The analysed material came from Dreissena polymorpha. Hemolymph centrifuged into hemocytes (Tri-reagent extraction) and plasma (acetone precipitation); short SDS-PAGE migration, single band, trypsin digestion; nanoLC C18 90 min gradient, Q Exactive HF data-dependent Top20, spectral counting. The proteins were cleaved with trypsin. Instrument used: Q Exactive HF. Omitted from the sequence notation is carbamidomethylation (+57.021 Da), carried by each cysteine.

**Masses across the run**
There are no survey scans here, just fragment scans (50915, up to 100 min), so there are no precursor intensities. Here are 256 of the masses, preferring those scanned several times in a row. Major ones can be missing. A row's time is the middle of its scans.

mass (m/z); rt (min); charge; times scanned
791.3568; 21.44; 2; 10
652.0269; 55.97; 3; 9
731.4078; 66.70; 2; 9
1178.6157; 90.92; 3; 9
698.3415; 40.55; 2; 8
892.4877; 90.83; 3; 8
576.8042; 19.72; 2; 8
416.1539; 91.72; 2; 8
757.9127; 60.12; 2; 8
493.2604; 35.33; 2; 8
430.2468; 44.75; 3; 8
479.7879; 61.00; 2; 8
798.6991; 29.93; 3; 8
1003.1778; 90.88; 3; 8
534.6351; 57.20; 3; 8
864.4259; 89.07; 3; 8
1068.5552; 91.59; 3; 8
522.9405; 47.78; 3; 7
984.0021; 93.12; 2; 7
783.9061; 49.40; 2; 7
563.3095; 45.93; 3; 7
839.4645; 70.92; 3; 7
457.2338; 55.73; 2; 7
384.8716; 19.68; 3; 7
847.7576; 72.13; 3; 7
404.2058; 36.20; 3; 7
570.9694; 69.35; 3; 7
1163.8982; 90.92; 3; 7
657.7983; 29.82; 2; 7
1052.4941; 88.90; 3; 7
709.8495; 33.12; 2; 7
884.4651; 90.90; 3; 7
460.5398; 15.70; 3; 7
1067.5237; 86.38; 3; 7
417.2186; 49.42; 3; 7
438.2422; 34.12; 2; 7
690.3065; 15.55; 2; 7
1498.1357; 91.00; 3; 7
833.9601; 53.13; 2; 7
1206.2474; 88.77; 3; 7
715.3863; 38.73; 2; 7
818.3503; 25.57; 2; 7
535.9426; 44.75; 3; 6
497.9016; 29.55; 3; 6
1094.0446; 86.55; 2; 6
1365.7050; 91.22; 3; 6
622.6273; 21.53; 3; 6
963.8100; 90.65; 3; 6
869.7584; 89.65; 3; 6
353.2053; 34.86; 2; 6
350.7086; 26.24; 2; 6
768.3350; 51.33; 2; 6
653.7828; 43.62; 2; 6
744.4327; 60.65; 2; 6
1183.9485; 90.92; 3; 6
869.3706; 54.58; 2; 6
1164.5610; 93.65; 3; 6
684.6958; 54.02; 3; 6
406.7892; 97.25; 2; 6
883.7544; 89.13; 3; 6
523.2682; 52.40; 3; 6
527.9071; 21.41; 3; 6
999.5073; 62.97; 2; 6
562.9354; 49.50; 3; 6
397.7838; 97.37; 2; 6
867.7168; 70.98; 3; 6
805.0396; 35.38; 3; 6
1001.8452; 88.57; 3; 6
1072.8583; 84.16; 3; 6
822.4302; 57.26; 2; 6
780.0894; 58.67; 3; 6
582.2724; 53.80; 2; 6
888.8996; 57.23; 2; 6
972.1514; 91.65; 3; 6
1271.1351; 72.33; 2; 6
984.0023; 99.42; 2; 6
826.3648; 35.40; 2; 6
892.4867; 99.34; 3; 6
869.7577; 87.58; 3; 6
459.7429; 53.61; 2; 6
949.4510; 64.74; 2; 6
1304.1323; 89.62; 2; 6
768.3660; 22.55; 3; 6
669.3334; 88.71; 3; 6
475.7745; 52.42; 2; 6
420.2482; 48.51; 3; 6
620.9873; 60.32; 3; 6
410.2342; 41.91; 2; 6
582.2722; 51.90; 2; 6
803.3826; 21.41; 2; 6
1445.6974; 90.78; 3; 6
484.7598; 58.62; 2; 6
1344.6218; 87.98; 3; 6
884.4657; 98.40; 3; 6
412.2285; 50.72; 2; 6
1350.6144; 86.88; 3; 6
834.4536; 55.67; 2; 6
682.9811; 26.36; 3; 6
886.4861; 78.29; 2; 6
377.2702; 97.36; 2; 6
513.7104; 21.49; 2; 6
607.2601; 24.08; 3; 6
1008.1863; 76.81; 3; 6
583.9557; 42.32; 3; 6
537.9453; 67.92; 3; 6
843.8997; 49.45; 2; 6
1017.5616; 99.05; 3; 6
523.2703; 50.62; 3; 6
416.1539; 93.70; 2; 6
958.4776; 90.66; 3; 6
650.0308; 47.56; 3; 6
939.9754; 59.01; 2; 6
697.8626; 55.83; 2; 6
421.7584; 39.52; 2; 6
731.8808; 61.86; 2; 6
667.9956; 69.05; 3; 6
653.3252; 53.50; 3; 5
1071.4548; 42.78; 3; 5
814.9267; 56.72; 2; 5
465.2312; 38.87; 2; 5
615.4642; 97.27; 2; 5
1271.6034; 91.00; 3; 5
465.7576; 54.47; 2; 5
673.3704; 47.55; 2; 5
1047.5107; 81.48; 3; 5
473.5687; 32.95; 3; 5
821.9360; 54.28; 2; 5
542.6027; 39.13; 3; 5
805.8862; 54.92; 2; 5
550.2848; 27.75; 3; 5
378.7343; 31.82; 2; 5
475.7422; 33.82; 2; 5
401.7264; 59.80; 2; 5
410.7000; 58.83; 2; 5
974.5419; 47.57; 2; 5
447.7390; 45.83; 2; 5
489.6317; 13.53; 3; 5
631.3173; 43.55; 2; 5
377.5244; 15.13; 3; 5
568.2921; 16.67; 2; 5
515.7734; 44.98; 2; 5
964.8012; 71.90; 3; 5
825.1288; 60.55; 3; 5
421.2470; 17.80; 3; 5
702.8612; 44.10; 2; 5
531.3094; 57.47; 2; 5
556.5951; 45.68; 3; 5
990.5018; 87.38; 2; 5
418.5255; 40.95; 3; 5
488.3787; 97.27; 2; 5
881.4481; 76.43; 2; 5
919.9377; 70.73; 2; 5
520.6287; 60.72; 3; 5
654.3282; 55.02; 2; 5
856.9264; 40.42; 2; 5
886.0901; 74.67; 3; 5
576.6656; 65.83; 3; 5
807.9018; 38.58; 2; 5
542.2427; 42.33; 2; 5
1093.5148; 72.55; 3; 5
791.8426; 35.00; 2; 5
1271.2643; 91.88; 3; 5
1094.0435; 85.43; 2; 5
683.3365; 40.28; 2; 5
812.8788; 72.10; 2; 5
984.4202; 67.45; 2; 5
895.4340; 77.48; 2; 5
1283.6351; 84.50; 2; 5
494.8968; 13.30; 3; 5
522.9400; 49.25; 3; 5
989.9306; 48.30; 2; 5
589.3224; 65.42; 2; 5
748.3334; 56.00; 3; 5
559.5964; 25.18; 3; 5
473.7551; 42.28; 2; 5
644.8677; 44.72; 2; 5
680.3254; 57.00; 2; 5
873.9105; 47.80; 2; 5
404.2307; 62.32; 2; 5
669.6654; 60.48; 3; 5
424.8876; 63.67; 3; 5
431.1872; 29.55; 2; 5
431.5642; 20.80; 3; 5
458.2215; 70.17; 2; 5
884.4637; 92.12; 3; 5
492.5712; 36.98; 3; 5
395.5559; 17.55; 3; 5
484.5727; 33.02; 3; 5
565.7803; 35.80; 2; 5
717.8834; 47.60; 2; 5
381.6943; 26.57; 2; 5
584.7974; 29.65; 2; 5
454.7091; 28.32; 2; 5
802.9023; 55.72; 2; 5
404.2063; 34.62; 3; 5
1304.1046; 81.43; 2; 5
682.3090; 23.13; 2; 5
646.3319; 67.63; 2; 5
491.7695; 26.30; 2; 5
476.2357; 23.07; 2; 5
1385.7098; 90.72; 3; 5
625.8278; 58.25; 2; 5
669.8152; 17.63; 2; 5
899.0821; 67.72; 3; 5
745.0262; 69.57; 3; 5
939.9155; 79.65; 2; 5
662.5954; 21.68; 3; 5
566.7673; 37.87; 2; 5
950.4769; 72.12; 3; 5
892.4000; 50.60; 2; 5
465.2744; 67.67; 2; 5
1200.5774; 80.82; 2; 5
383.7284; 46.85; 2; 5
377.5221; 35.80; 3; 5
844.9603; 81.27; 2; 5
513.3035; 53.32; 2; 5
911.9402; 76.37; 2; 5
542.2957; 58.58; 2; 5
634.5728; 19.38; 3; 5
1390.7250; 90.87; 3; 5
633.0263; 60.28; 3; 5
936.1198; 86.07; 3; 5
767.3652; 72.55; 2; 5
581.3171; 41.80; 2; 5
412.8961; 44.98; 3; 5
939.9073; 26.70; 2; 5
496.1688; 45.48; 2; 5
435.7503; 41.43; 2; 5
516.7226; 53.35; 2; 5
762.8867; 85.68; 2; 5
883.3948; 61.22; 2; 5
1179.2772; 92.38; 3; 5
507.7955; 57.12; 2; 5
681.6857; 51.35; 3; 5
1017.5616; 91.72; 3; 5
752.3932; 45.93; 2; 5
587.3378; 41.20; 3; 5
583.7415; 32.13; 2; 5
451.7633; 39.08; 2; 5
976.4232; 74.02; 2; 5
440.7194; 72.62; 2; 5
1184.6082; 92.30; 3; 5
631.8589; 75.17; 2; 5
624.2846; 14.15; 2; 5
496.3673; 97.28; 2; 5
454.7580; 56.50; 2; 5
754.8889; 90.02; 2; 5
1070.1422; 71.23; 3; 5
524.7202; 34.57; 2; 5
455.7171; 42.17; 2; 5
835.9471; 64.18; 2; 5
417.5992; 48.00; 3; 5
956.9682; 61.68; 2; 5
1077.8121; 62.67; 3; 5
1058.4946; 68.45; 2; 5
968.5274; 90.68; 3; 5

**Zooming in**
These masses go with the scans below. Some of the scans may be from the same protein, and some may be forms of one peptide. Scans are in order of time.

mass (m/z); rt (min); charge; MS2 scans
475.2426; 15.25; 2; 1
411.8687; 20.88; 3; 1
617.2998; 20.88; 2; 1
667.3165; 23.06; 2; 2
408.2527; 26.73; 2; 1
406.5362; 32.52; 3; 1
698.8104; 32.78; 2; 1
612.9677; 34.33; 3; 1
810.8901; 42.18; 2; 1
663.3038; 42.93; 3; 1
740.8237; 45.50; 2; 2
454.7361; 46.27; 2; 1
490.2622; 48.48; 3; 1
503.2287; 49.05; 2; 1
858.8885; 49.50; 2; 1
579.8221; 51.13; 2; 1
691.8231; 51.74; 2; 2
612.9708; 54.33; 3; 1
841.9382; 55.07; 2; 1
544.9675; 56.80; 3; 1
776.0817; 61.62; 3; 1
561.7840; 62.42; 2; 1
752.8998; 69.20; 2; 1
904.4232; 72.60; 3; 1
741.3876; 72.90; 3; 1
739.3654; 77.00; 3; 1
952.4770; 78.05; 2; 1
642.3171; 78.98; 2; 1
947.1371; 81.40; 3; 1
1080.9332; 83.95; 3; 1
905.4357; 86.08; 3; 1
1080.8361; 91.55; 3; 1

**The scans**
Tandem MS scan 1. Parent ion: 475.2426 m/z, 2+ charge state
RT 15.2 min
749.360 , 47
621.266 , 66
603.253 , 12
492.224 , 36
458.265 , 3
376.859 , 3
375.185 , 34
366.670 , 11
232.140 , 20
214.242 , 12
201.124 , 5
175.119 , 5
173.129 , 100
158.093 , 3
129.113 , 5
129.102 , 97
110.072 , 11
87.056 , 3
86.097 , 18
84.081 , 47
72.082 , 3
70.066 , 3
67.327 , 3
Sequences that fit:
- SIKEMEGR: 99%
Protein: Uncharacterized protein (DPMN_135829, A0A9D4JC29)
Fragment annotation:
175.119,y1
232.140,y2
492.224,y4
621.266,y5
749.360,y6
375.185,y6++
201.124,b2
458.265,b4
158.093,y1-NH3
603.253,y5-H2O
366.670,y6-NH3++
173.129,a2
84.081,immonium K-NH3
86.097,immonium L/I
129.113,immonium R

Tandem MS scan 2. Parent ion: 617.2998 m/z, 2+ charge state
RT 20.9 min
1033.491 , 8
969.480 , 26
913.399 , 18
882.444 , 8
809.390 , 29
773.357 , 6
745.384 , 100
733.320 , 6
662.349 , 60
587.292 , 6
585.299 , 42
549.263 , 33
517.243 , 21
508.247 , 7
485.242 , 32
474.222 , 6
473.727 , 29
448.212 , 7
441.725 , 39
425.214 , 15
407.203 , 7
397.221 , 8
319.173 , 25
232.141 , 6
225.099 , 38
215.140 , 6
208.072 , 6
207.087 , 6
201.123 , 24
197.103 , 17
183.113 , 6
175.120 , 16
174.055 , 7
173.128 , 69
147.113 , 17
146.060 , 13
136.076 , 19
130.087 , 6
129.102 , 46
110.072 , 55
Sequences that fit:
- SLSHM(ox)LTESGR: 99%
Protein: Uncharacterized protein (DPMN_135829, A0A9D4JC29)
Fragment annotation:
175.120,y1
232.141,y2
319.173,y3
448.212,y4
549.263,y5
662.349,y6
809.390,y7
473.727,y8++
1033.491,y9
517.243,y9++
201.123,b2
425.214,b4
745.384,y7-CH4SO
882.444,y8-CH4SO
441.725,y8-CH4SO++
969.480,y9-CH4SO
485.242,y9-CH4SO++
183.113,b2-H2O
407.203,b4-H2O
173.128,a2
397.221,a4
585.299,precursor-CH4SO++
197.103,int(SH-CO)
207.087,int(SH-H2O)
215.140,int(LT)
225.099,int(SH)
110.072,immonium H

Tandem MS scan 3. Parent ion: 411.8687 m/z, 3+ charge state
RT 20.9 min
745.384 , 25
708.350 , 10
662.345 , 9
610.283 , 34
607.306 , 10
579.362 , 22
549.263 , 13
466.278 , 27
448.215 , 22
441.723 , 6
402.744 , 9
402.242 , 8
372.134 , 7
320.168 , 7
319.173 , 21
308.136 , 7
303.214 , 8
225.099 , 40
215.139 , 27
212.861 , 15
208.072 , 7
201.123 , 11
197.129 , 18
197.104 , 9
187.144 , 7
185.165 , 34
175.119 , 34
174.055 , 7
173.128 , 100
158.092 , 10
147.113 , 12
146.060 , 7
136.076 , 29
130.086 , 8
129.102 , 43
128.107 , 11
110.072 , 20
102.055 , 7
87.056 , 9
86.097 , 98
The same neutral mass as scan 2, at another charge and at about the same time. Recurring here: scan 2's b2, y1, y3, y4, y5 and y6.
Sequences that fit:
- SLSHM(ox)LTESGR: 99%
Protein: Uncharacterized protein (DPMN_135829, A0A9D4JC29)
Fragment annotation:
175.119,y1
319.173,y3
448.215,y4
549.263,y5
662.345,y6
201.123,b2
158.092,y1-NH3
745.384,y7-CH4SO
173.128,a2
187.144,int(LT-CO)
197.104,int(SH-CO)
197.129,int(LT-H2O)
215.139,int(LT)
225.099,int(SH)
372.134,int(SHM(ox))
86.097,immonium L/I
102.055,immonium E
110.072,immonium H

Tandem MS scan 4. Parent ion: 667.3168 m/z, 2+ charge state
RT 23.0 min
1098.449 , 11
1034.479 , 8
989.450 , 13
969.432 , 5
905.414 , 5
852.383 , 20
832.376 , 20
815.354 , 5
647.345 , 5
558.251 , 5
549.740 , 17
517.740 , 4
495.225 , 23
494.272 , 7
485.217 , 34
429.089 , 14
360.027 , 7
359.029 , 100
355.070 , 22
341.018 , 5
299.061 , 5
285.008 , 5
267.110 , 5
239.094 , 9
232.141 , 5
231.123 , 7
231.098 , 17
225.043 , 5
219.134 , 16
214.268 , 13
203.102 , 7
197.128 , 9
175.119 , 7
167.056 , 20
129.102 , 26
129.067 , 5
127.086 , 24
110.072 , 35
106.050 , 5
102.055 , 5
Sequences that fit:
- TELHENDGVYR with an M+1 precursor: 99%
Protein: C1q domain-containing protein (DPMN_040440, A0A9D4CXT3)
Fragment annotation:
175.119,y1
494.272,y4
852.383,y7
989.450,y8
495.225,y8++
231.098,b2
203.102,a2
102.055,immonium E
110.072,immonium H

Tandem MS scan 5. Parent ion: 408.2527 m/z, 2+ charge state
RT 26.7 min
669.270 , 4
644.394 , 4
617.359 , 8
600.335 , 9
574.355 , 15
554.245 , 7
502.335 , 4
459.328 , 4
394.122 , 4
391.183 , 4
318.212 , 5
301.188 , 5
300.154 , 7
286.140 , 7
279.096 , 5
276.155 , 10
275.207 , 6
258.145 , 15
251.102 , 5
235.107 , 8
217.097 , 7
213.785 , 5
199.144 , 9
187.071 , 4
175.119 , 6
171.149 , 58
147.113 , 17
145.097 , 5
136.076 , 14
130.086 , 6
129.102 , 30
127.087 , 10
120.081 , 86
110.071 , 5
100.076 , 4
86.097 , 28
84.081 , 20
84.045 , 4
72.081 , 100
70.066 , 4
Sequences that fit:
- VVDALK(carb)K: 65%
Protein: Uncharacterized protein (DPMN_135829, A0A9D4JC29), if the peptide is right
Fragment annotation:
147.113,y1
318.212,y2
502.335,y4
617.359,y5
199.144,b2
129.102,y1-H2O
130.086,y1-NH3
301.188,y2-NH3
600.335,y5-NH3
171.149,a2
187.071,int(DA)
286.140,int(VDA)
300.154,int(DAL)
72.081,immonium V
84.081,immonium K-NH3
86.097,immonium L/I

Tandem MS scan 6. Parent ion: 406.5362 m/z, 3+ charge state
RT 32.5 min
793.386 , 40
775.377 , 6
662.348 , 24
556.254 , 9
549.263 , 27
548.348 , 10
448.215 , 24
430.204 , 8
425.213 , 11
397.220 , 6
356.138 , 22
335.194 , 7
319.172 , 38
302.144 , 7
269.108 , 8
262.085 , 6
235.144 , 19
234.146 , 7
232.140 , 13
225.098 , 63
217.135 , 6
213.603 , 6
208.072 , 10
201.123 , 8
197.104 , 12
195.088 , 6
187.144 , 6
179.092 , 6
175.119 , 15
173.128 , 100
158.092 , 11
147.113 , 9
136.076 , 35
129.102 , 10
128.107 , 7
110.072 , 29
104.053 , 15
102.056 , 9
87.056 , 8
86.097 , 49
Relative to scan 3, this peptide measures about 16.00 Da lighter. Shared peaks include scan 3's b2, y1, y3, y4, y5 and y6.
Sequences that fit:
- SLSHMLTESGR: 99%
Protein: Uncharacterized protein (DPMN_135829, A0A9D4JC29)
Fragment annotation:
175.119,y1
232.140,y2
319.172,y3
448.215,y4
549.263,y5
662.348,y6
793.386,y7
201.123,b2
425.213,b4
556.254,b5
158.092,y1-NH3
302.144,y3-NH3
430.204,y4-H2O
775.377,y7-H2O
173.128,a2
397.220,a4
197.104,int(SH-CO)
225.098,int(SH)
269.108,int(HM)
356.138,int(SHM)
86.097,immonium L/I
102.056,immonium E
104.053,immonium M
110.072,immonium H

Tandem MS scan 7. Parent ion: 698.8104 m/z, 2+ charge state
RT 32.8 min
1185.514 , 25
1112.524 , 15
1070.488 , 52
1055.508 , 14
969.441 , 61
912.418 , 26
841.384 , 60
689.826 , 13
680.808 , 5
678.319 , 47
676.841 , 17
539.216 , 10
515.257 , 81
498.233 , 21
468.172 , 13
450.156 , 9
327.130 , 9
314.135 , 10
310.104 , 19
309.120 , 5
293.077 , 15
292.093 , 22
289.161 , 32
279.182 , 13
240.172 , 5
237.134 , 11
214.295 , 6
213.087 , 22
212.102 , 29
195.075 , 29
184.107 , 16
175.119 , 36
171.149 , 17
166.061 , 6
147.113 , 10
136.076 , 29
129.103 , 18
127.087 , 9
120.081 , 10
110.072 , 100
Sequences that fit:
- NPDTGAYYPENR: 99%
Protein: Uncharacterized protein (DPMN_045246, A0A9D4HZQ6)
Fragment annotation:
175.119,y1
289.161,y2
515.257,y4
678.319,y5
841.384,y6
912.418,y7
969.441,y8
1070.488,y9
1185.514,y10
212.102,b2
327.130,b3
498.233,y4-NH3
195.075,b2-NH3
309.120,b3-H2O
310.104,b3-NH3
468.172,b5-NH3
184.107,a2
213.087,int(PD)
314.135,int(PDT)
136.076,immonium Y

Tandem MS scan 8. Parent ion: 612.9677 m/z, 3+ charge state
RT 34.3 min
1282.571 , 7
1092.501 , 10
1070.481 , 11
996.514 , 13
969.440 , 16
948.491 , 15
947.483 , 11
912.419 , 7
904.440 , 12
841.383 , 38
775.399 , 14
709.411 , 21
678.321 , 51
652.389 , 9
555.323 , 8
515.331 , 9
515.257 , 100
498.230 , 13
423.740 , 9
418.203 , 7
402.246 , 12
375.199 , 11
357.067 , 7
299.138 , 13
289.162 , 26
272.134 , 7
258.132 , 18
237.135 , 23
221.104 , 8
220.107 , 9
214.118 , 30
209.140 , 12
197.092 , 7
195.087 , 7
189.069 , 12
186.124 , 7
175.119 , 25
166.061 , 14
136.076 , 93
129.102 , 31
Compared with scan 7, this peptide measures about 440.28 Da heavier. Recurring here: that scan's y1, y2, y4, y5, y6, y7, y8 and y9.
Sequences that fit:
- VNVKNPDTGAYYPENR: 99%
Protein: Uncharacterized protein (DPMN_045246, A0A9D4HZQ6)
Fragment annotation:
175.119,y1
289.162,y2
418.203,y3
515.257,y4
258.132,y4++
678.321,y5
841.383,y6
912.419,y7
969.440,y8
1070.481,y9
1282.571,y11
214.118,b2
555.323,b5
996.514,b10
272.134,y2-NH3
498.230,y4-NH3
197.092,b2-NH3
375.199,b7-H2O++
186.124,a2
136.076,immonium Y

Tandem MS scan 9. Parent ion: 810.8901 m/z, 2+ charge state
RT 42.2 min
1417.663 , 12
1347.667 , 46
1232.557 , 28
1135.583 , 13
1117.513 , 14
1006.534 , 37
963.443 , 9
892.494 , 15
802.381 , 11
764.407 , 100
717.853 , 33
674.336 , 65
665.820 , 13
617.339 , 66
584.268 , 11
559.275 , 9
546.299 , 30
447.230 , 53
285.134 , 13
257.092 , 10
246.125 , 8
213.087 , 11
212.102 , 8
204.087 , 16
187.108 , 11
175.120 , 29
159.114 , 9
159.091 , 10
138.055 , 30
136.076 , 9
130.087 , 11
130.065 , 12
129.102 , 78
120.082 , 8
Sequences that fit:
- WSPDENKFAVGSGAR: 99%
Protein: Actin-related protein 2/3 complex subunit (DPMN_024500, A0A9D4RBN6)
Fragment annotation:
175.120,y1
447.230,y5
546.299,y6
617.339,y7
764.407,y8
892.494,y9
1006.534,y10
1135.583,y11
1347.667,y13
674.336,y13++
717.853,y14++
665.820,y13-NH3++
1417.663,y14-NH3
246.125,a2
802.381,precursor-NH3++
213.087,int(PD)
584.268,int(PDENK)
120.082,immonium F
159.091,immonium W

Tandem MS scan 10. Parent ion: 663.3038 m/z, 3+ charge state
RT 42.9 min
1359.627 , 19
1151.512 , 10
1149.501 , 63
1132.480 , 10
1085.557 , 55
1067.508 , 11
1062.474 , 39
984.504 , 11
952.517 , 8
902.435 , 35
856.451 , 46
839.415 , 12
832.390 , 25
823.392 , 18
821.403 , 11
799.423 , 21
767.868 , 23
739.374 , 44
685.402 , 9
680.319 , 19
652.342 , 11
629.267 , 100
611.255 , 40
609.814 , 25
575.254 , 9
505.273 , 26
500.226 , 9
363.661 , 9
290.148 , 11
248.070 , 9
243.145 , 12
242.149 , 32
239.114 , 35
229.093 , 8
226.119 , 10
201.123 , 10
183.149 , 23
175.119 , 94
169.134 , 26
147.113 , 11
Sequences that fit:
- HTFGGEPISCYSFSKDR: 99%
Protein: Actin-related protein 2/3 complex subunit (DPMN_024500, A0A9D4RBN6)
Fragment annotation:
175.119,y1
290.148,y2
505.273,y4
652.342,y5
739.374,y6
902.435,y7
1062.474,y8
1149.501,y9
575.254,y9++
1359.627,y11
680.319,y11++
239.114,b2
500.226,b5
629.267,b6
363.661,b7++
1132.480,y9-NH3
611.255,b6-H2O
821.403,b8-H2O
201.123,int(IS)
248.070,int(SC)

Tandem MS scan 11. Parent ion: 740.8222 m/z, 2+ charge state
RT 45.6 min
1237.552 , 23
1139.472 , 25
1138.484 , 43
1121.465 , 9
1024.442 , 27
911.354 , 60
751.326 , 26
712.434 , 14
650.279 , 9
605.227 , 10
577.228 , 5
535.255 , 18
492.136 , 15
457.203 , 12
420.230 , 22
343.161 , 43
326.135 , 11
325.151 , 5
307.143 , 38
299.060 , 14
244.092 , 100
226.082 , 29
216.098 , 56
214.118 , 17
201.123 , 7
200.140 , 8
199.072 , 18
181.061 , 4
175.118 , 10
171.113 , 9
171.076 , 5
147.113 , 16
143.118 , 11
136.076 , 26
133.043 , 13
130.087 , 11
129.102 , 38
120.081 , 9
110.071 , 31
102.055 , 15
Sequences that fit:
- NEVNICTDDLCK: 99%
Protein: Uncharacterized protein (DPMN_045246, A0A9D4HZQ6)
Fragment annotation:
147.113,y1
307.143,y2
420.230,y3
535.255,y4
650.279,y5
751.326,y6
911.354,y7
1024.442,y8
1138.484,y9
1237.552,y10
244.092,b2
343.161,b3
457.203,b4
129.102,y1-H2O
130.087,y1-NH3
1121.465,y9-NH3
226.082,b2-H2O
325.151,b3-H2O
326.135,b3-NH3
216.098,a2
214.118,int(VN)
492.136,int(CTDD)
102.055,immonium E
133.043,immonium C(cam)

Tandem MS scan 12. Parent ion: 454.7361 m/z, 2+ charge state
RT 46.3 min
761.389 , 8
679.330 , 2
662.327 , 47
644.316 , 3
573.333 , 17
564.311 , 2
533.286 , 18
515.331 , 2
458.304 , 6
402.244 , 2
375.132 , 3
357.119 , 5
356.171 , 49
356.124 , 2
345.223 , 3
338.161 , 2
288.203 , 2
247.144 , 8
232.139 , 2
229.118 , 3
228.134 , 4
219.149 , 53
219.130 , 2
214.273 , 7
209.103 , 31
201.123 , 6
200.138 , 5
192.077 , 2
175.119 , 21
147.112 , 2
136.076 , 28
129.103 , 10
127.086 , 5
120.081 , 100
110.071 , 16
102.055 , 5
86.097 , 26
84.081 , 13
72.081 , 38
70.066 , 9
Sequences that fit:
- FVENMLR: 85%
Protein: Uncharacterized protein (DPMN_179806, A0A9D4EEP4)
Fragment annotation:
175.119,y1
288.203,y2
533.286,y4
662.327,y5
247.144,b2
644.316,y5-H2O
219.149,a2
201.123,int(VE-CO)
229.118,int(VE)
357.119,int(ENM-H2O)
375.132,int(ENM)
72.081,immonium V
86.097,immonium L/I
102.055,immonium E
120.081,immonium F

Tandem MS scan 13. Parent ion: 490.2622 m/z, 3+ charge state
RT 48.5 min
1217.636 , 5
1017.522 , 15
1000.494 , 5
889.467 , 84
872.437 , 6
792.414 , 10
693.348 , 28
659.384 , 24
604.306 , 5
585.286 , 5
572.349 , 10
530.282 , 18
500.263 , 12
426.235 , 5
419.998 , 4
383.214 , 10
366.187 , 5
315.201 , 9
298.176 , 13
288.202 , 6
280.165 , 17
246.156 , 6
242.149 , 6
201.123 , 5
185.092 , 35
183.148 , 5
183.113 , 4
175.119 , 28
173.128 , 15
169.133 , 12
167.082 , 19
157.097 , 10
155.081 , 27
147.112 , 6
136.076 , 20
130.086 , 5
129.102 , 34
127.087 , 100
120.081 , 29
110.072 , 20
Sequences that fit:
- GPPSIQPVYFHAR: 99%
Protein: C1q domain-containing protein (DPMN_040440, A0A9D4CXT3)
Fragment annotation:
175.119,y1
246.156,y2
383.214,y3
530.282,y4
693.348,y5
792.414,y6
889.467,y7
1017.522,y8
1217.636,y10
155.081,b2
366.187,y3-NH3
872.437,y7-NH3
1000.494,y8-NH3
127.087,a2
157.097,int(PS-CO)
167.082,int(PS-H2O)
173.128,int(SI-CO)
183.113,int(SI-H2O)
185.092,int(PS)
201.123,int(SI)
242.149,int(IQ)
280.165,int(PSI-H2O)
298.176,int(PSI)
426.235,int(PSIQ)
110.072,immonium H
120.081,immonium F
136.076,immonium Y

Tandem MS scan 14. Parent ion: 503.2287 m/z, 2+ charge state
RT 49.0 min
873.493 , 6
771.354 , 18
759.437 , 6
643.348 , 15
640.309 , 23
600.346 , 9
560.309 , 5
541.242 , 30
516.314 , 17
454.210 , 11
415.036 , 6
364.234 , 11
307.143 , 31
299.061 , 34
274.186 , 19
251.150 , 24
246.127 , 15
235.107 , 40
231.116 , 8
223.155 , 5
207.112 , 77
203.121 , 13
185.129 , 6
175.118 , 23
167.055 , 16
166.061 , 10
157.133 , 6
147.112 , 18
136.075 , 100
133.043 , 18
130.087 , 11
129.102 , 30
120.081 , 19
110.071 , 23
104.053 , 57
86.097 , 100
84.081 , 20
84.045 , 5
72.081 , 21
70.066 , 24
Sequences that fit:
- AYMVSFCK: 99%
Protein: SH3b domain-containing protein (DPMN_181315, A0A9D4DC42)
Fragment annotation:
147.112,y1
307.143,y2
454.210,y3
541.242,y4
640.309,y5
771.354,y6
235.107,b2
129.102,y1-H2O
130.087,y1-NH3
207.112,a2
203.121,int(MV-CO)
231.116,int(MV)
72.081,immonium V
84.081,immonium K-NH3
104.053,immonium M
120.081,immonium F
133.043,immonium C(cam)
136.075,immonium Y

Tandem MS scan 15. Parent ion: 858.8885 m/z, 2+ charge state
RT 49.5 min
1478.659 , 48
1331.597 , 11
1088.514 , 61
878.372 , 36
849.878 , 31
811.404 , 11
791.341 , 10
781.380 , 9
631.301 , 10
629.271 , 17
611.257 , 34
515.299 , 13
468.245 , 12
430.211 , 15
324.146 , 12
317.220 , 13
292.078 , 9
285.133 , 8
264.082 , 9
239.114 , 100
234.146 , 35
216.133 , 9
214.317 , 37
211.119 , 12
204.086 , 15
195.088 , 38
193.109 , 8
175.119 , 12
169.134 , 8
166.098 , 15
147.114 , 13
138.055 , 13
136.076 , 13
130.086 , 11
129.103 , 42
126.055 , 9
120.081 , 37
Against scan 10, the neutral mass is about 271.13 Da lighter. Shared peaks include that scan's b2 and b6. Moved by the same mass: scan 10's y4 to 234.146 (y2 here), y6 to 468.245 (y4 here), y8 to 791.341 (y6 here), y9 to 878.372 (y7 here), y11 to 1088.514 (y9 here).
Sequences that fit:
- HTFGGEPISCYSFSK: 99%
Protein: Actin-related protein 2/3 complex subunit (DPMN_024500, A0A9D4RBN6)
Fragment annotation:
147.114,y1
234.146,y2
468.245,y4
791.341,y6
878.372,y7
1088.514,y9
1331.597,y12
1478.659,y13
239.114,b2
629.271,b6
129.103,y1-H2O
130.086,y1-NH3
216.133,y2-H2O
611.257,b6-H2O
211.119,a2
849.878,precursor-H2O++
120.081,immonium F
136.076,immonium Y

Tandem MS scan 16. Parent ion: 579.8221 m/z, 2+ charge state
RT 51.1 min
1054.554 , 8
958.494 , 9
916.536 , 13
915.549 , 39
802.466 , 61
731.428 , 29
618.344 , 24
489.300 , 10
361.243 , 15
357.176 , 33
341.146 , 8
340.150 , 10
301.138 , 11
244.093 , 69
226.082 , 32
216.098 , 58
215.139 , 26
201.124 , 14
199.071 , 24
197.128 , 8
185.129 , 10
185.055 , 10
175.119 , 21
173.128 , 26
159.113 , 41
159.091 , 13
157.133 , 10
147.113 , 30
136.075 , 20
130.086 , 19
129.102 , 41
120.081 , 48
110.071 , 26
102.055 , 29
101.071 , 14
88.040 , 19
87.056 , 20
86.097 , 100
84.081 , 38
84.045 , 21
Sequences that fit:
- NELALEQTLK: 99%
Protein: Uncharacterized protein (DPMN_135829, A0A9D4JC29)
Fragment annotation:
147.113,y1
361.243,y3
489.300,y4
618.344,y5
731.428,y6
802.466,y7
915.549,y8
244.093,b2
357.176,b3
129.102,y1-H2O
130.086,y1-NH3
226.082,b2-H2O
340.150,b3-NH3
87.056,a1
216.098,a2
157.133,int(LA-CO)
185.129,int(LA)
197.128,int(TL-H2O)
215.139,int(TL)
84.045,immonium E-H2O
84.081,immonium K-NH3
86.097,immonium L/I
101.071,immonium Q
102.055,immonium E

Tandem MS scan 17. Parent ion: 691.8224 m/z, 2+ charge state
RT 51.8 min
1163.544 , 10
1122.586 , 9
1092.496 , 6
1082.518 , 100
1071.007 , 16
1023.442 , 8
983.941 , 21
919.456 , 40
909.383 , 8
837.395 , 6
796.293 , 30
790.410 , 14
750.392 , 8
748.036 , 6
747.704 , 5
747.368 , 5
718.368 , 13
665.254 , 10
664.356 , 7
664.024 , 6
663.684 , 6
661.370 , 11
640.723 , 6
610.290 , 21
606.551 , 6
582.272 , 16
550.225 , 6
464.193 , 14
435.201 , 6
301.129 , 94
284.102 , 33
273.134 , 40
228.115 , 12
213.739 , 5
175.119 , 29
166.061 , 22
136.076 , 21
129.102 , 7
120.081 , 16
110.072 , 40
Sequences that fit:
- YHYEEMLLER: 99%
Protein: a variant or close relative of Uncharacterized protein (DPMN_135829, A0A9D4JC29)
Fragment annotation:
175.119,y1
661.370,y5
790.410,y6
919.456,y7
1082.518,y8
610.290,y9++
301.129,b2
464.193,b3
273.134,a2
110.072,immonium H
136.076,immonium Y
Likely also present: GSTDNIMDDMER [z=2] - y3 435.201, y4 550.225, y5 665.254, y6 796.293, y7 909.383

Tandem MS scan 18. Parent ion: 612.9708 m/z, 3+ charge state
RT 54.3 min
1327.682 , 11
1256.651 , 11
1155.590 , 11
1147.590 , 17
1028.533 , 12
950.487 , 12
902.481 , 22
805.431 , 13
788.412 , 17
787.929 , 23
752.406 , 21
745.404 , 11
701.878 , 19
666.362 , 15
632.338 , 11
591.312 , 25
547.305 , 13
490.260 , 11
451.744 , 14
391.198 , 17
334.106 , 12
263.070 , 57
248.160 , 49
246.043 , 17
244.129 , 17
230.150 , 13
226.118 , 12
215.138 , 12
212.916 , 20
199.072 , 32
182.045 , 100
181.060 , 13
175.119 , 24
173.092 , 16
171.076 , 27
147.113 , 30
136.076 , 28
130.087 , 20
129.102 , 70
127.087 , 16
Sequences that fit: unassigned

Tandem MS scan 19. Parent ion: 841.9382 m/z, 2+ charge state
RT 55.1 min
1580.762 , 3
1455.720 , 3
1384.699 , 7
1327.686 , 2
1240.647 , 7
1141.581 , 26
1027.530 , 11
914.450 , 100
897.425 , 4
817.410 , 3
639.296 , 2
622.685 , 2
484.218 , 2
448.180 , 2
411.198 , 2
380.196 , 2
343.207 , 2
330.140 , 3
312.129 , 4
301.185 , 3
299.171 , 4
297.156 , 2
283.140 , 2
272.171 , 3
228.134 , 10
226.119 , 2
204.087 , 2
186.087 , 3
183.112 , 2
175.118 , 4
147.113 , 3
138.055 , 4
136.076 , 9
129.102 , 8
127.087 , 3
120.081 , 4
Sequences that fit:
- INAGSVNIPTNMQAPR: 99%
Protein: Calx-beta domain-containing protein (DPMN_106530, A0A9D4K552)
Fragment annotation:
175.118,y1
272.171,y2
343.207,y3
817.410,y7
914.450,y8
1027.530,y9
1141.581,y10
1240.647,y11
1327.686,y12
1384.699,y13
1455.720,y14
228.134,b2
299.171,b3
897.425,y8-NH3
186.087,int(NA)
297.156,int(QAP)
330.140,int(NAGS)

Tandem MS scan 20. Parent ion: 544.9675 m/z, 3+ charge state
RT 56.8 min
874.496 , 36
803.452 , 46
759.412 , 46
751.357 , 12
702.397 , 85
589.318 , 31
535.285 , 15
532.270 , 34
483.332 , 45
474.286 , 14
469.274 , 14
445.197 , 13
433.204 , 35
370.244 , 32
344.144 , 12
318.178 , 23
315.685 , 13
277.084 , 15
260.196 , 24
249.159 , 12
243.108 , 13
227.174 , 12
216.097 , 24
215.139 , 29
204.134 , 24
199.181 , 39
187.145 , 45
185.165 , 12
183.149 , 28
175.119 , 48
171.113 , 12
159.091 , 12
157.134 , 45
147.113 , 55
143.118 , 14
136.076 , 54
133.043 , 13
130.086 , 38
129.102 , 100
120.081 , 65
Sequences that fit:
- KQILM(ox)EATLN(deam)DVIK: 99%
Protein: Uncharacterized protein (DPMN_135829, A0A9D4JC29)
Fragment annotation:
147.113,y1
260.196,y2
474.286,y4
589.318,y5
702.397,y6
803.452,y7
874.496,y8
370.244,b3
483.332,b4
315.685,b5++
759.412,b6
129.102,y1-H2O
130.086,y1-NH3
120.081,b2-H2O++
187.145,int(TL-CO)
199.181,int(IL-CO)
215.139,int(TL)
227.174,int(IL)
277.084,int(M(ox)E)
344.144,int(LN(deam)D)

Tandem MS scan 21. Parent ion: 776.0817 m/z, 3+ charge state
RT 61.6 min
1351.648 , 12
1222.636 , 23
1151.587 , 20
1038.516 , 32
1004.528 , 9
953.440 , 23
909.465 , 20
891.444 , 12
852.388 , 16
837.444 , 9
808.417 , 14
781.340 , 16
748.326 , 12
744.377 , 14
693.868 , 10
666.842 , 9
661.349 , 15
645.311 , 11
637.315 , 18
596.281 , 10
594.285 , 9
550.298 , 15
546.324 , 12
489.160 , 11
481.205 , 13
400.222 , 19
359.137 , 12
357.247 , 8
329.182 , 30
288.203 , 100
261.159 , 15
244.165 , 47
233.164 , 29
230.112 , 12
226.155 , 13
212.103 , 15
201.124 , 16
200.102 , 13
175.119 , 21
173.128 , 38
Sequences that fit:
- IFTQKPNGNIEFVHDLDIPK with an M+1 precursor: 55%
Protein: Actin-related protein 2/3 complex subunit (DPMN_024500, A0A9D4RBN6), if the peptide is right
Fragment annotation:
244.165,y2
357.247,y3
837.444,y7
261.159,b2
226.155,y2-H2O
909.465,y16-H2O++
233.164,a2

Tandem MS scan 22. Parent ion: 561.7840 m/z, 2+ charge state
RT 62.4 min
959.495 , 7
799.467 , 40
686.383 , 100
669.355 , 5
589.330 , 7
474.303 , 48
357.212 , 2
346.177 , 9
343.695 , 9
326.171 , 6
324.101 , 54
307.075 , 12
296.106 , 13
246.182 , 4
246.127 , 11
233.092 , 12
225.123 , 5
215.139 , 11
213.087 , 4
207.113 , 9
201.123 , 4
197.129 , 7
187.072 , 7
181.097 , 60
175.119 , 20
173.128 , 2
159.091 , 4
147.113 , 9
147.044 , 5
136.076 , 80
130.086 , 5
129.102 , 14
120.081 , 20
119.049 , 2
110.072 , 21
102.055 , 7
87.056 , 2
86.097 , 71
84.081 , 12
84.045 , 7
Sequences that fit:
- YCLPDLSVR: 99%
Protein: Uncharacterized protein (DPMN_045246, A0A9D4HZQ6)
Fragment annotation:
175.119,y1
474.303,y4
589.330,y5
686.383,y6
343.695,y6++
799.467,y7
959.495,y8
324.101,b2
669.355,y6-NH3
296.106,a2
173.128,int(LS-CO)
201.123,int(LS)
213.087,int(PD)
326.171,int(LPD)
86.097,immonium L/I
136.076,immonium Y

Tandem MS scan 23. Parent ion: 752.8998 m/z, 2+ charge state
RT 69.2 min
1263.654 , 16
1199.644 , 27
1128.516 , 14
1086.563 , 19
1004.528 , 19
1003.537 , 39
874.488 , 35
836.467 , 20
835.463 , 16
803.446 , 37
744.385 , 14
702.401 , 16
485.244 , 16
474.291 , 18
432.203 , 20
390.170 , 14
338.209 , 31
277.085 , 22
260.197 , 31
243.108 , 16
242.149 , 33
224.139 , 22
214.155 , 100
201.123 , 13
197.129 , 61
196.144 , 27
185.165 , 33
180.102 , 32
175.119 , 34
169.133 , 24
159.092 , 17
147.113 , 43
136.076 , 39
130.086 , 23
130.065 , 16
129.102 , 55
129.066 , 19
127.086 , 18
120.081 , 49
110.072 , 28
Compared with scan 20, this peptide measures about 128.10 Da lighter. Recurring here: scan 20's y1, y2, y4, y6, y7 and y8. Shifted by that mass: that scan's b3 to 242.149 (b2 here).
Sequences that fit:
- QILM(ox)EATLN(deam)DVIK: 98%
Protein: Uncharacterized protein (DPMN_135829, A0A9D4JC29)
Fragment annotation:
147.113,y1
260.197,y2
474.291,y4
702.401,y6
803.446,y7
874.488,y8
1003.537,y9
1263.654,y11
242.149,b2
129.102,y1-H2O
130.086,y1-NH3
1086.563,y10-CH4SO
1199.644,y11-CH4SO
224.139,b2-H2O
338.209,b3-NH3
485.244,b4-NH3
1128.516,b10-H2O
214.155,a2
744.385,precursor-NH3++
277.085,int(M(ox)E)
390.170,int(LM(ox)E)

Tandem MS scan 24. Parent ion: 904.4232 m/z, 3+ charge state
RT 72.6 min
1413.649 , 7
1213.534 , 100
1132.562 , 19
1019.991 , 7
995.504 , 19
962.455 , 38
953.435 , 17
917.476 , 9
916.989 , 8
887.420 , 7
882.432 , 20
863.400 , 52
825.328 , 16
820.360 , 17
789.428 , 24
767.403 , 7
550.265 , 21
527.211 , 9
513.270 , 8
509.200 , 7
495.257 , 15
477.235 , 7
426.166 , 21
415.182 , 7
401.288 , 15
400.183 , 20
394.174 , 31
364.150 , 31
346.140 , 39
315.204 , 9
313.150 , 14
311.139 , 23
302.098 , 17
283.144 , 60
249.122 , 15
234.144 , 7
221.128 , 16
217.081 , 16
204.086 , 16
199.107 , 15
Sequences that fit:
- YFDTFIPTPTNSLPYKCDGVCSK with an M+1 precursor: 99%
Protein: Uncharacterized protein (DPMN_045246, A0A9D4HZQ6)
Fragment annotation:
234.144,y2
394.174,y3
550.265,y5
825.328,y7
1213.534,y10
1413.649,y12
863.400,y15++
962.455,y17++
311.139,b2
426.166,b3
527.211,b4
509.200,b4-H2O
283.144,a2
199.107,int(PT)
217.081,int(DT)
221.128,int(TF-CO)
249.122,int(TF)
313.150,int(PTN)
346.140,int(FDT-H2O)
364.150,int(FDT)
400.183,int(PTNS)
477.235,int(DTFI)
513.270,int(PTNSL)

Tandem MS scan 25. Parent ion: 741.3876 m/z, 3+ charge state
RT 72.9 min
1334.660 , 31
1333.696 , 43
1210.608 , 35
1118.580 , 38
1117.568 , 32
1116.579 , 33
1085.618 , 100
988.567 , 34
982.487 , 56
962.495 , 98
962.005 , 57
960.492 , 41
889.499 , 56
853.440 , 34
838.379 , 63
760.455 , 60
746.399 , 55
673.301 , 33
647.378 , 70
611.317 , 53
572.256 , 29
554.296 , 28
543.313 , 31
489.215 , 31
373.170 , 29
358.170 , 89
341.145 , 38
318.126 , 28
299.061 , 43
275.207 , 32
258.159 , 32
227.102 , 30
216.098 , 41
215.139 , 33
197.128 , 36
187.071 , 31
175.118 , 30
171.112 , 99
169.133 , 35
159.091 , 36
Sequences that fit:
- IGEPPMYTTFPVEIGSDIKK: 90%
Protein: Asparagine synthetase [glutamine-hydrolyzing] (DPMN_014774, A0A9D4NBL2)
Fragment annotation:
275.207,y2
647.378,y6
760.455,y7
889.499,y8
988.567,y9
1085.618,y10
543.313,y10++
962.005,y17++
171.112,b2
373.170,int(IGSD)
489.215,int(PPMY)

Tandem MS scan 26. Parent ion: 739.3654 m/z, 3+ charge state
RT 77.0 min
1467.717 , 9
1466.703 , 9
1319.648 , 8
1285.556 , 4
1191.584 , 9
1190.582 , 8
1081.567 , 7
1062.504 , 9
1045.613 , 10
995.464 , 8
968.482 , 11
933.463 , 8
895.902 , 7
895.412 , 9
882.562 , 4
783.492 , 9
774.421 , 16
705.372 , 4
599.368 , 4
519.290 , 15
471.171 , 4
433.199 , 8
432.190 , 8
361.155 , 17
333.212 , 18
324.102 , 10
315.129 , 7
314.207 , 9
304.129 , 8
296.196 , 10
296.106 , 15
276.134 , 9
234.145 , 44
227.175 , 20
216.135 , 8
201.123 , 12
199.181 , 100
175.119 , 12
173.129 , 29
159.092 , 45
Sequences that fit:
- LISICYFEKENNWWVSK: 99%
Protein: Actin-related protein 2/3 complex subunit (DPMN_024500, A0A9D4RBN6)
Fragment annotation:
234.145,y2
333.212,y3
519.290,y4
705.372,y5
933.463,y7
1062.504,y8
1190.582,y9
1319.648,y10
1466.703,y11
895.412,y13++
995.464,y15++
227.175,b2
314.207,b3
216.135,y2-H2O
296.196,b3-H2O
199.181,a2
173.129,int(IS-CO)
201.123,int(IS)
296.106,int(CY-CO)
324.102,int(CY)
361.155,int(SIC)
471.171,int(CYF)
159.092,immonium W
1191.584,y9 isotope
1467.717,y11 isotope

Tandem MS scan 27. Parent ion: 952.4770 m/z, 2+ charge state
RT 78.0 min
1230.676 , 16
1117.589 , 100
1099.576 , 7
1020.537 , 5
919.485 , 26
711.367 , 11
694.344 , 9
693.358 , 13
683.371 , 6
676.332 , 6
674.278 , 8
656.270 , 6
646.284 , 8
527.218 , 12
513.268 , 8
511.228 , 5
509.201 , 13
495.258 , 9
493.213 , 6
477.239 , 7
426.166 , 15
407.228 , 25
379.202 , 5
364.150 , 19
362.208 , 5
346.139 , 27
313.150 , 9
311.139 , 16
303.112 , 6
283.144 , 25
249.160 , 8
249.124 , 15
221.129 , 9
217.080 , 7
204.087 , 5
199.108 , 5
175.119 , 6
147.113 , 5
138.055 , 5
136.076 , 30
Sequences that fit:
- YFDTFIPTPTNSLPYK: 99%
Protein: Uncharacterized protein (DPMN_045246, A0A9D4HZQ6)
Fragment annotation:
147.113,y1
407.228,y3
919.485,y8
1020.537,y9
1117.589,y10
1230.676,y11
311.139,b2
426.166,b3
527.218,b4
674.278,b5
1099.576,y10-H2O
509.201,b4-H2O
656.270,b5-H2O
283.144,a2
646.284,a5
199.108,int(PT)
217.080,int(DT)
221.129,int(TF-CO)
249.124,int(TF)
313.150,int(PTN)
346.139,int(FDT-H2O)
362.208,int(TFI)
364.150,int(FDT)
513.268,int(PTNSL)
136.076,immonium Y

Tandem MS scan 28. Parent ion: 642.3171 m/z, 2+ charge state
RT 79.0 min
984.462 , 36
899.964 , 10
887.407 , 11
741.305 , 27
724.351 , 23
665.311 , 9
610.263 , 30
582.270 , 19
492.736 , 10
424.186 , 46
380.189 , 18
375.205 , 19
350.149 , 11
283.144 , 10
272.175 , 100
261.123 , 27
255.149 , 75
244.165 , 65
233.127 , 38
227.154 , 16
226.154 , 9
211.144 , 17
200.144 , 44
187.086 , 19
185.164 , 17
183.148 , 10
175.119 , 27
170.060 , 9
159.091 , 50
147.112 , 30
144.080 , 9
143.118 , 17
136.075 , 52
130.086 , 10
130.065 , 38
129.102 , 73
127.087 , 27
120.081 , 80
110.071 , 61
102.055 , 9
Sequences that fit:
- WLPYYWMPK: 99%
Protein: Asparagine synthetase [glutamine-hydrolyzing] (DPMN_014774, A0A9D4NBL2)
Fragment annotation:
147.112,y1
244.165,y2
375.205,y3
724.351,y5
887.407,y6
984.462,y7
492.736,y7++
129.102,y1-H2O
130.086,y1-NH3
226.154,y2-H2O
272.175,a2
424.186,int(PYY)
610.263,int(PYYW)
741.305,int(PYYWM)
136.075,immonium Y
159.091,immonium W

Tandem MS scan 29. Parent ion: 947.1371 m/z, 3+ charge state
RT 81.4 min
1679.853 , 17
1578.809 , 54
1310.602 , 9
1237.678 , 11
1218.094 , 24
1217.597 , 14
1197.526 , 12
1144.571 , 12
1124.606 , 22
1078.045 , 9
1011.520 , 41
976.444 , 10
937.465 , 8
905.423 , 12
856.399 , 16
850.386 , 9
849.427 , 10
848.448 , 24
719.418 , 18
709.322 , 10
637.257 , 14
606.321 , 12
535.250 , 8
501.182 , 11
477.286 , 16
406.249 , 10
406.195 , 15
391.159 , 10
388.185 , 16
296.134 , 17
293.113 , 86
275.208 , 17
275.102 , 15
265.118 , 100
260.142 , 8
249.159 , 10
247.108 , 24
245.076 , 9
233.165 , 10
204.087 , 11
Sequences that fit:
- EYIFDQAVGHTPEDILYEIEAMKK: 99%
Protein: Uncharacterized protein (DPMN_045246, A0A9D4HZQ6)
Fragment annotation:
275.208,y2
406.249,y3
477.286,y4
606.321,y5
719.418,y6
848.448,y7
1011.520,y8
1124.606,y9
1237.678,y10
1578.809,y13
1679.853,y14
937.465,y16++
293.113,b2
406.195,b3
1217.597,b21++
1078.045,y19-NH3++
275.102,b2-H2O
388.185,b3-H2O
535.250,b4-H2O
265.118,a2
245.076,int(ED)
260.142,int(MK)
296.134,int(GHT)
391.159,int(FDQ)
1218.094,b21++ isotope

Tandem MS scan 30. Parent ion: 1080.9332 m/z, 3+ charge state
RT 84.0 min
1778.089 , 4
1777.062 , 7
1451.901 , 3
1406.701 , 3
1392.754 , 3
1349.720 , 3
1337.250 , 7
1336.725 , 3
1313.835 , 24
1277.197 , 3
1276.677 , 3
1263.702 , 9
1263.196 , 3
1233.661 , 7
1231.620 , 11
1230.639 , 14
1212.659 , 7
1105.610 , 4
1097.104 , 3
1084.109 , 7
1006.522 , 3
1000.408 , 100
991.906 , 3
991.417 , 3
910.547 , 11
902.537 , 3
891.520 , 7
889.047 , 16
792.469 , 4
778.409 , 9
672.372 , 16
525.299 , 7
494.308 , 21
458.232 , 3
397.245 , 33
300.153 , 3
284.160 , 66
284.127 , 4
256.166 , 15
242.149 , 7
Sequences that fit: unassigned

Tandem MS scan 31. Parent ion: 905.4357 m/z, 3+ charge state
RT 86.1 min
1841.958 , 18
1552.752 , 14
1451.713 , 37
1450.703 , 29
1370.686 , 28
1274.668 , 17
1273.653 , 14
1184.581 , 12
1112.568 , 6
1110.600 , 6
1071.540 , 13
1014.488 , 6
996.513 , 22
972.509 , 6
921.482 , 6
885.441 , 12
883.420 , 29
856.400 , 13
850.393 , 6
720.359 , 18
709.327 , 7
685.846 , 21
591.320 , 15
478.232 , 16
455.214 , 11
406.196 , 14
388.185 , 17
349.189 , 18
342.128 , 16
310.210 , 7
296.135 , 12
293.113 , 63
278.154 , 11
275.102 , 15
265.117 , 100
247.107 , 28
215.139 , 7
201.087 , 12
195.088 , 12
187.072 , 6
Sequences that fit:
- EYIFDQAVGHTPEDILYEIEAMK with an M+3 precursor: 80%
- EYIFDQ(deam)AVGHTPEDILYEIEAMK with an M+2 precursor: 10%
Deamidation and a 13C precursor both add about 1 Da.
Protein: Uncharacterized protein (DPMN_045246, A0A9D4HZQ6)
Fragment annotation for the leading candidate:
278.154,y2
349.189,y3
478.232,y4
591.320,y5
720.359,y6
883.420,y7
996.513,y8
1450.703,y12
293.113,b2
406.196,b3
275.102,b2-H2O
388.185,b3-H2O
265.117,a2
195.088,int(GH)
201.087,int(EA)
296.135,int(GHT)
342.128,int(PED)
455.214,int(PEDI)
1451.713,y12 isotope

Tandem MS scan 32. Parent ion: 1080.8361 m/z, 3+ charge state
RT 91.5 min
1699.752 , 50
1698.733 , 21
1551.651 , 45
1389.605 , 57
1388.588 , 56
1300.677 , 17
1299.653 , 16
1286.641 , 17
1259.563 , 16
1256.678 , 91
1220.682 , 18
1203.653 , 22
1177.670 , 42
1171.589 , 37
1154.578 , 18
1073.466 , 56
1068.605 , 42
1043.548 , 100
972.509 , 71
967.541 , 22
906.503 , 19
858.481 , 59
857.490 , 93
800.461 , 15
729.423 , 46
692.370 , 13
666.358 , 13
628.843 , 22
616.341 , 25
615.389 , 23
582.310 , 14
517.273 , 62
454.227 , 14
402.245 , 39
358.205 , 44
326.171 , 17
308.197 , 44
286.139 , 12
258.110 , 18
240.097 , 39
Sequences that fit: unidentified
Some peaks fit a peptide that may have been co-isolated: DGVTWYDHVWEYFIEQQADGALVDNLR [z=3] - y3 402.245, y4 517.273, y5 616.341, y6 729.423, y7 800.461, y8 857.490, y9 972.509, y10 1043.548, b9 1073.466, b11 1388.588, b12 1551.651, b13 1698.733

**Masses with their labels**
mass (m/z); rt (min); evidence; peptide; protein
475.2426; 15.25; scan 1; SIKEMEGR; Uncharacterized protein (A0A9D4JC29)
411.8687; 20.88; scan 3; SLSHM(ox)LTESGR; Uncharacterized protein (A0A9D4JC29)
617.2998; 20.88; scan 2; SLSHM(ox)LTESGR; Uncharacterized protein (A0A9D4JC29)
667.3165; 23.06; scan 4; TELHENDGVYR with an M+1 precursor; C1q domain-containing protein (A0A9D4CXT3)
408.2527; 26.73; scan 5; VVDALK(carb)K (uncertain); Uncharacterized protein (A0A9D4JC29), if the peptide is right
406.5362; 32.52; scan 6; SLSHMLTESGR; Uncharacterized protein (A0A9D4JC29)
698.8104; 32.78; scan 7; NPDTGAYYPENR; Uncharacterized protein (A0A9D4HZQ6)
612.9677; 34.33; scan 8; VNVKNPDTGAYYPENR; Uncharacterized protein (A0A9D4HZQ6)
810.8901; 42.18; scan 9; WSPDENKFAVGSGAR; Actin-related protein 2/3 complex subunit (A0A9D4RBN6)
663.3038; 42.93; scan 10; HTFGGEPISCYSFSKDR; Actin-related protein 2/3 complex subunit (A0A9D4RBN6)
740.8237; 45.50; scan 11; NEVNICTDDLCK; Uncharacterized protein (A0A9D4HZQ6)
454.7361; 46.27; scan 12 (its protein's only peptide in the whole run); FVENMLR; Uncharacterized protein (A0A9D4EEP4) (rests on one peptide)
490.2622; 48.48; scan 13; GPPSIQPVYFHAR; C1q domain-containing protein (A0A9D4CXT3)
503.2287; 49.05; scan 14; AYMVSFCK; SH3b domain-containing protein (A0A9D4DC42)
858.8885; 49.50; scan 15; HTFGGEPISCYSFSK; Actin-related protein 2/3 complex subunit (A0A9D4RBN6)
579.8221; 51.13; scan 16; NELALEQTLK; Uncharacterized protein (A0A9D4JC29)
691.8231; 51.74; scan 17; YHYEEMLLER; a variant or close relative of Uncharacterized protein (A0A9D4JC29)
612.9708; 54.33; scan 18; unknown; -
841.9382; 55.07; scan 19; INAGSVNIPTNMQAPR; Calx-beta domain-containing protein (A0A9D4K552)
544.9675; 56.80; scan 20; KQILM(ox)EATLN(deam)DVIK; Uncharacterized protein (A0A9D4JC29)
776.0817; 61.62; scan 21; IFTQKPNGNIEFVHDLDIPK with an M+1 precursor (uncertain); Actin-related protein 2/3 complex subunit (A0A9D4RBN6), if the peptide is right
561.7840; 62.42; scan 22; YCLPDLSVR; Uncharacterized protein (A0A9D4HZQ6)
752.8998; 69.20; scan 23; QILM(ox)EATLN(deam)DVIK; Uncharacterized protein (A0A9D4JC29)
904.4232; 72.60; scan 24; YFDTFIPTPTNSLPYKCDGVCSK with an M+1 precursor; Uncharacterized protein (A0A9D4HZQ6)
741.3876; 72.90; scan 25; IGEPPMYTTFPVEIGSDIKK; Asparagine synthetase [glutamine-hydrolyzing] (A0A9D4NBL2)
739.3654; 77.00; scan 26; LISICYFEKENNWWVSK; Actin-related protein 2/3 complex subunit (A0A9D4RBN6)
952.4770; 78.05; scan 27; YFDTFIPTPTNSLPYK; Uncharacterized protein (A0A9D4HZQ6)
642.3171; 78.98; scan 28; WLPYYWMPK; Asparagine synthetase [glutamine-hydrolyzing] (A0A9D4NBL2)
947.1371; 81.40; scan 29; EYIFDQAVGHTPEDILYEIEAMKK; Uncharacterized protein (A0A9D4HZQ6)
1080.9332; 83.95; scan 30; unknown; -
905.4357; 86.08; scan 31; EYIFDQAVGHTPEDILYEIEAMK with an M+3 precursor (uncertain); Uncharacterized protein (A0A9D4HZQ6)
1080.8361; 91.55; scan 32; unknown; -

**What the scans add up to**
- Scans 1, 2, 3, 6, 16, 17, 20 and 23: 6 peptides of Uncharacterized protein (DPMN_135829, A0A9D4JC29) or of its close relatives. Scan 5 may belong here too.
- Scans 4 and 13: 2 peptides of C1q domain-containing protein (DPMN_040440, A0A9D4CXT3). These scans cover residues 142-154 and 257-267 of its 276 residues.
- Scans 7, 8, 11, 22, 24, 27, 29 and 31: 8 peptides of Uncharacterized protein (DPMN_045246, A0A9D4HZQ6). These scans cover residues 32-43, 55-101, 115-130 and 157-165 of its 247 residues.
- Scans 9, 10, 15 and 26: 4 peptides of Actin-related protein 2/3 complex subunit (DPMN_024500, A0A9D4RBN6). These scans cover residues 5-21 and 105-136 of its 371 residues. Scan 21 may belong here too.
- Scans 25 and 28: 2 peptides of Asparagine synthetase [glutamine-hydrolyzing] (DPMN_014774, A0A9D4NBL2). These scans cover residues 210-229 and 528-536 of its 553 residues.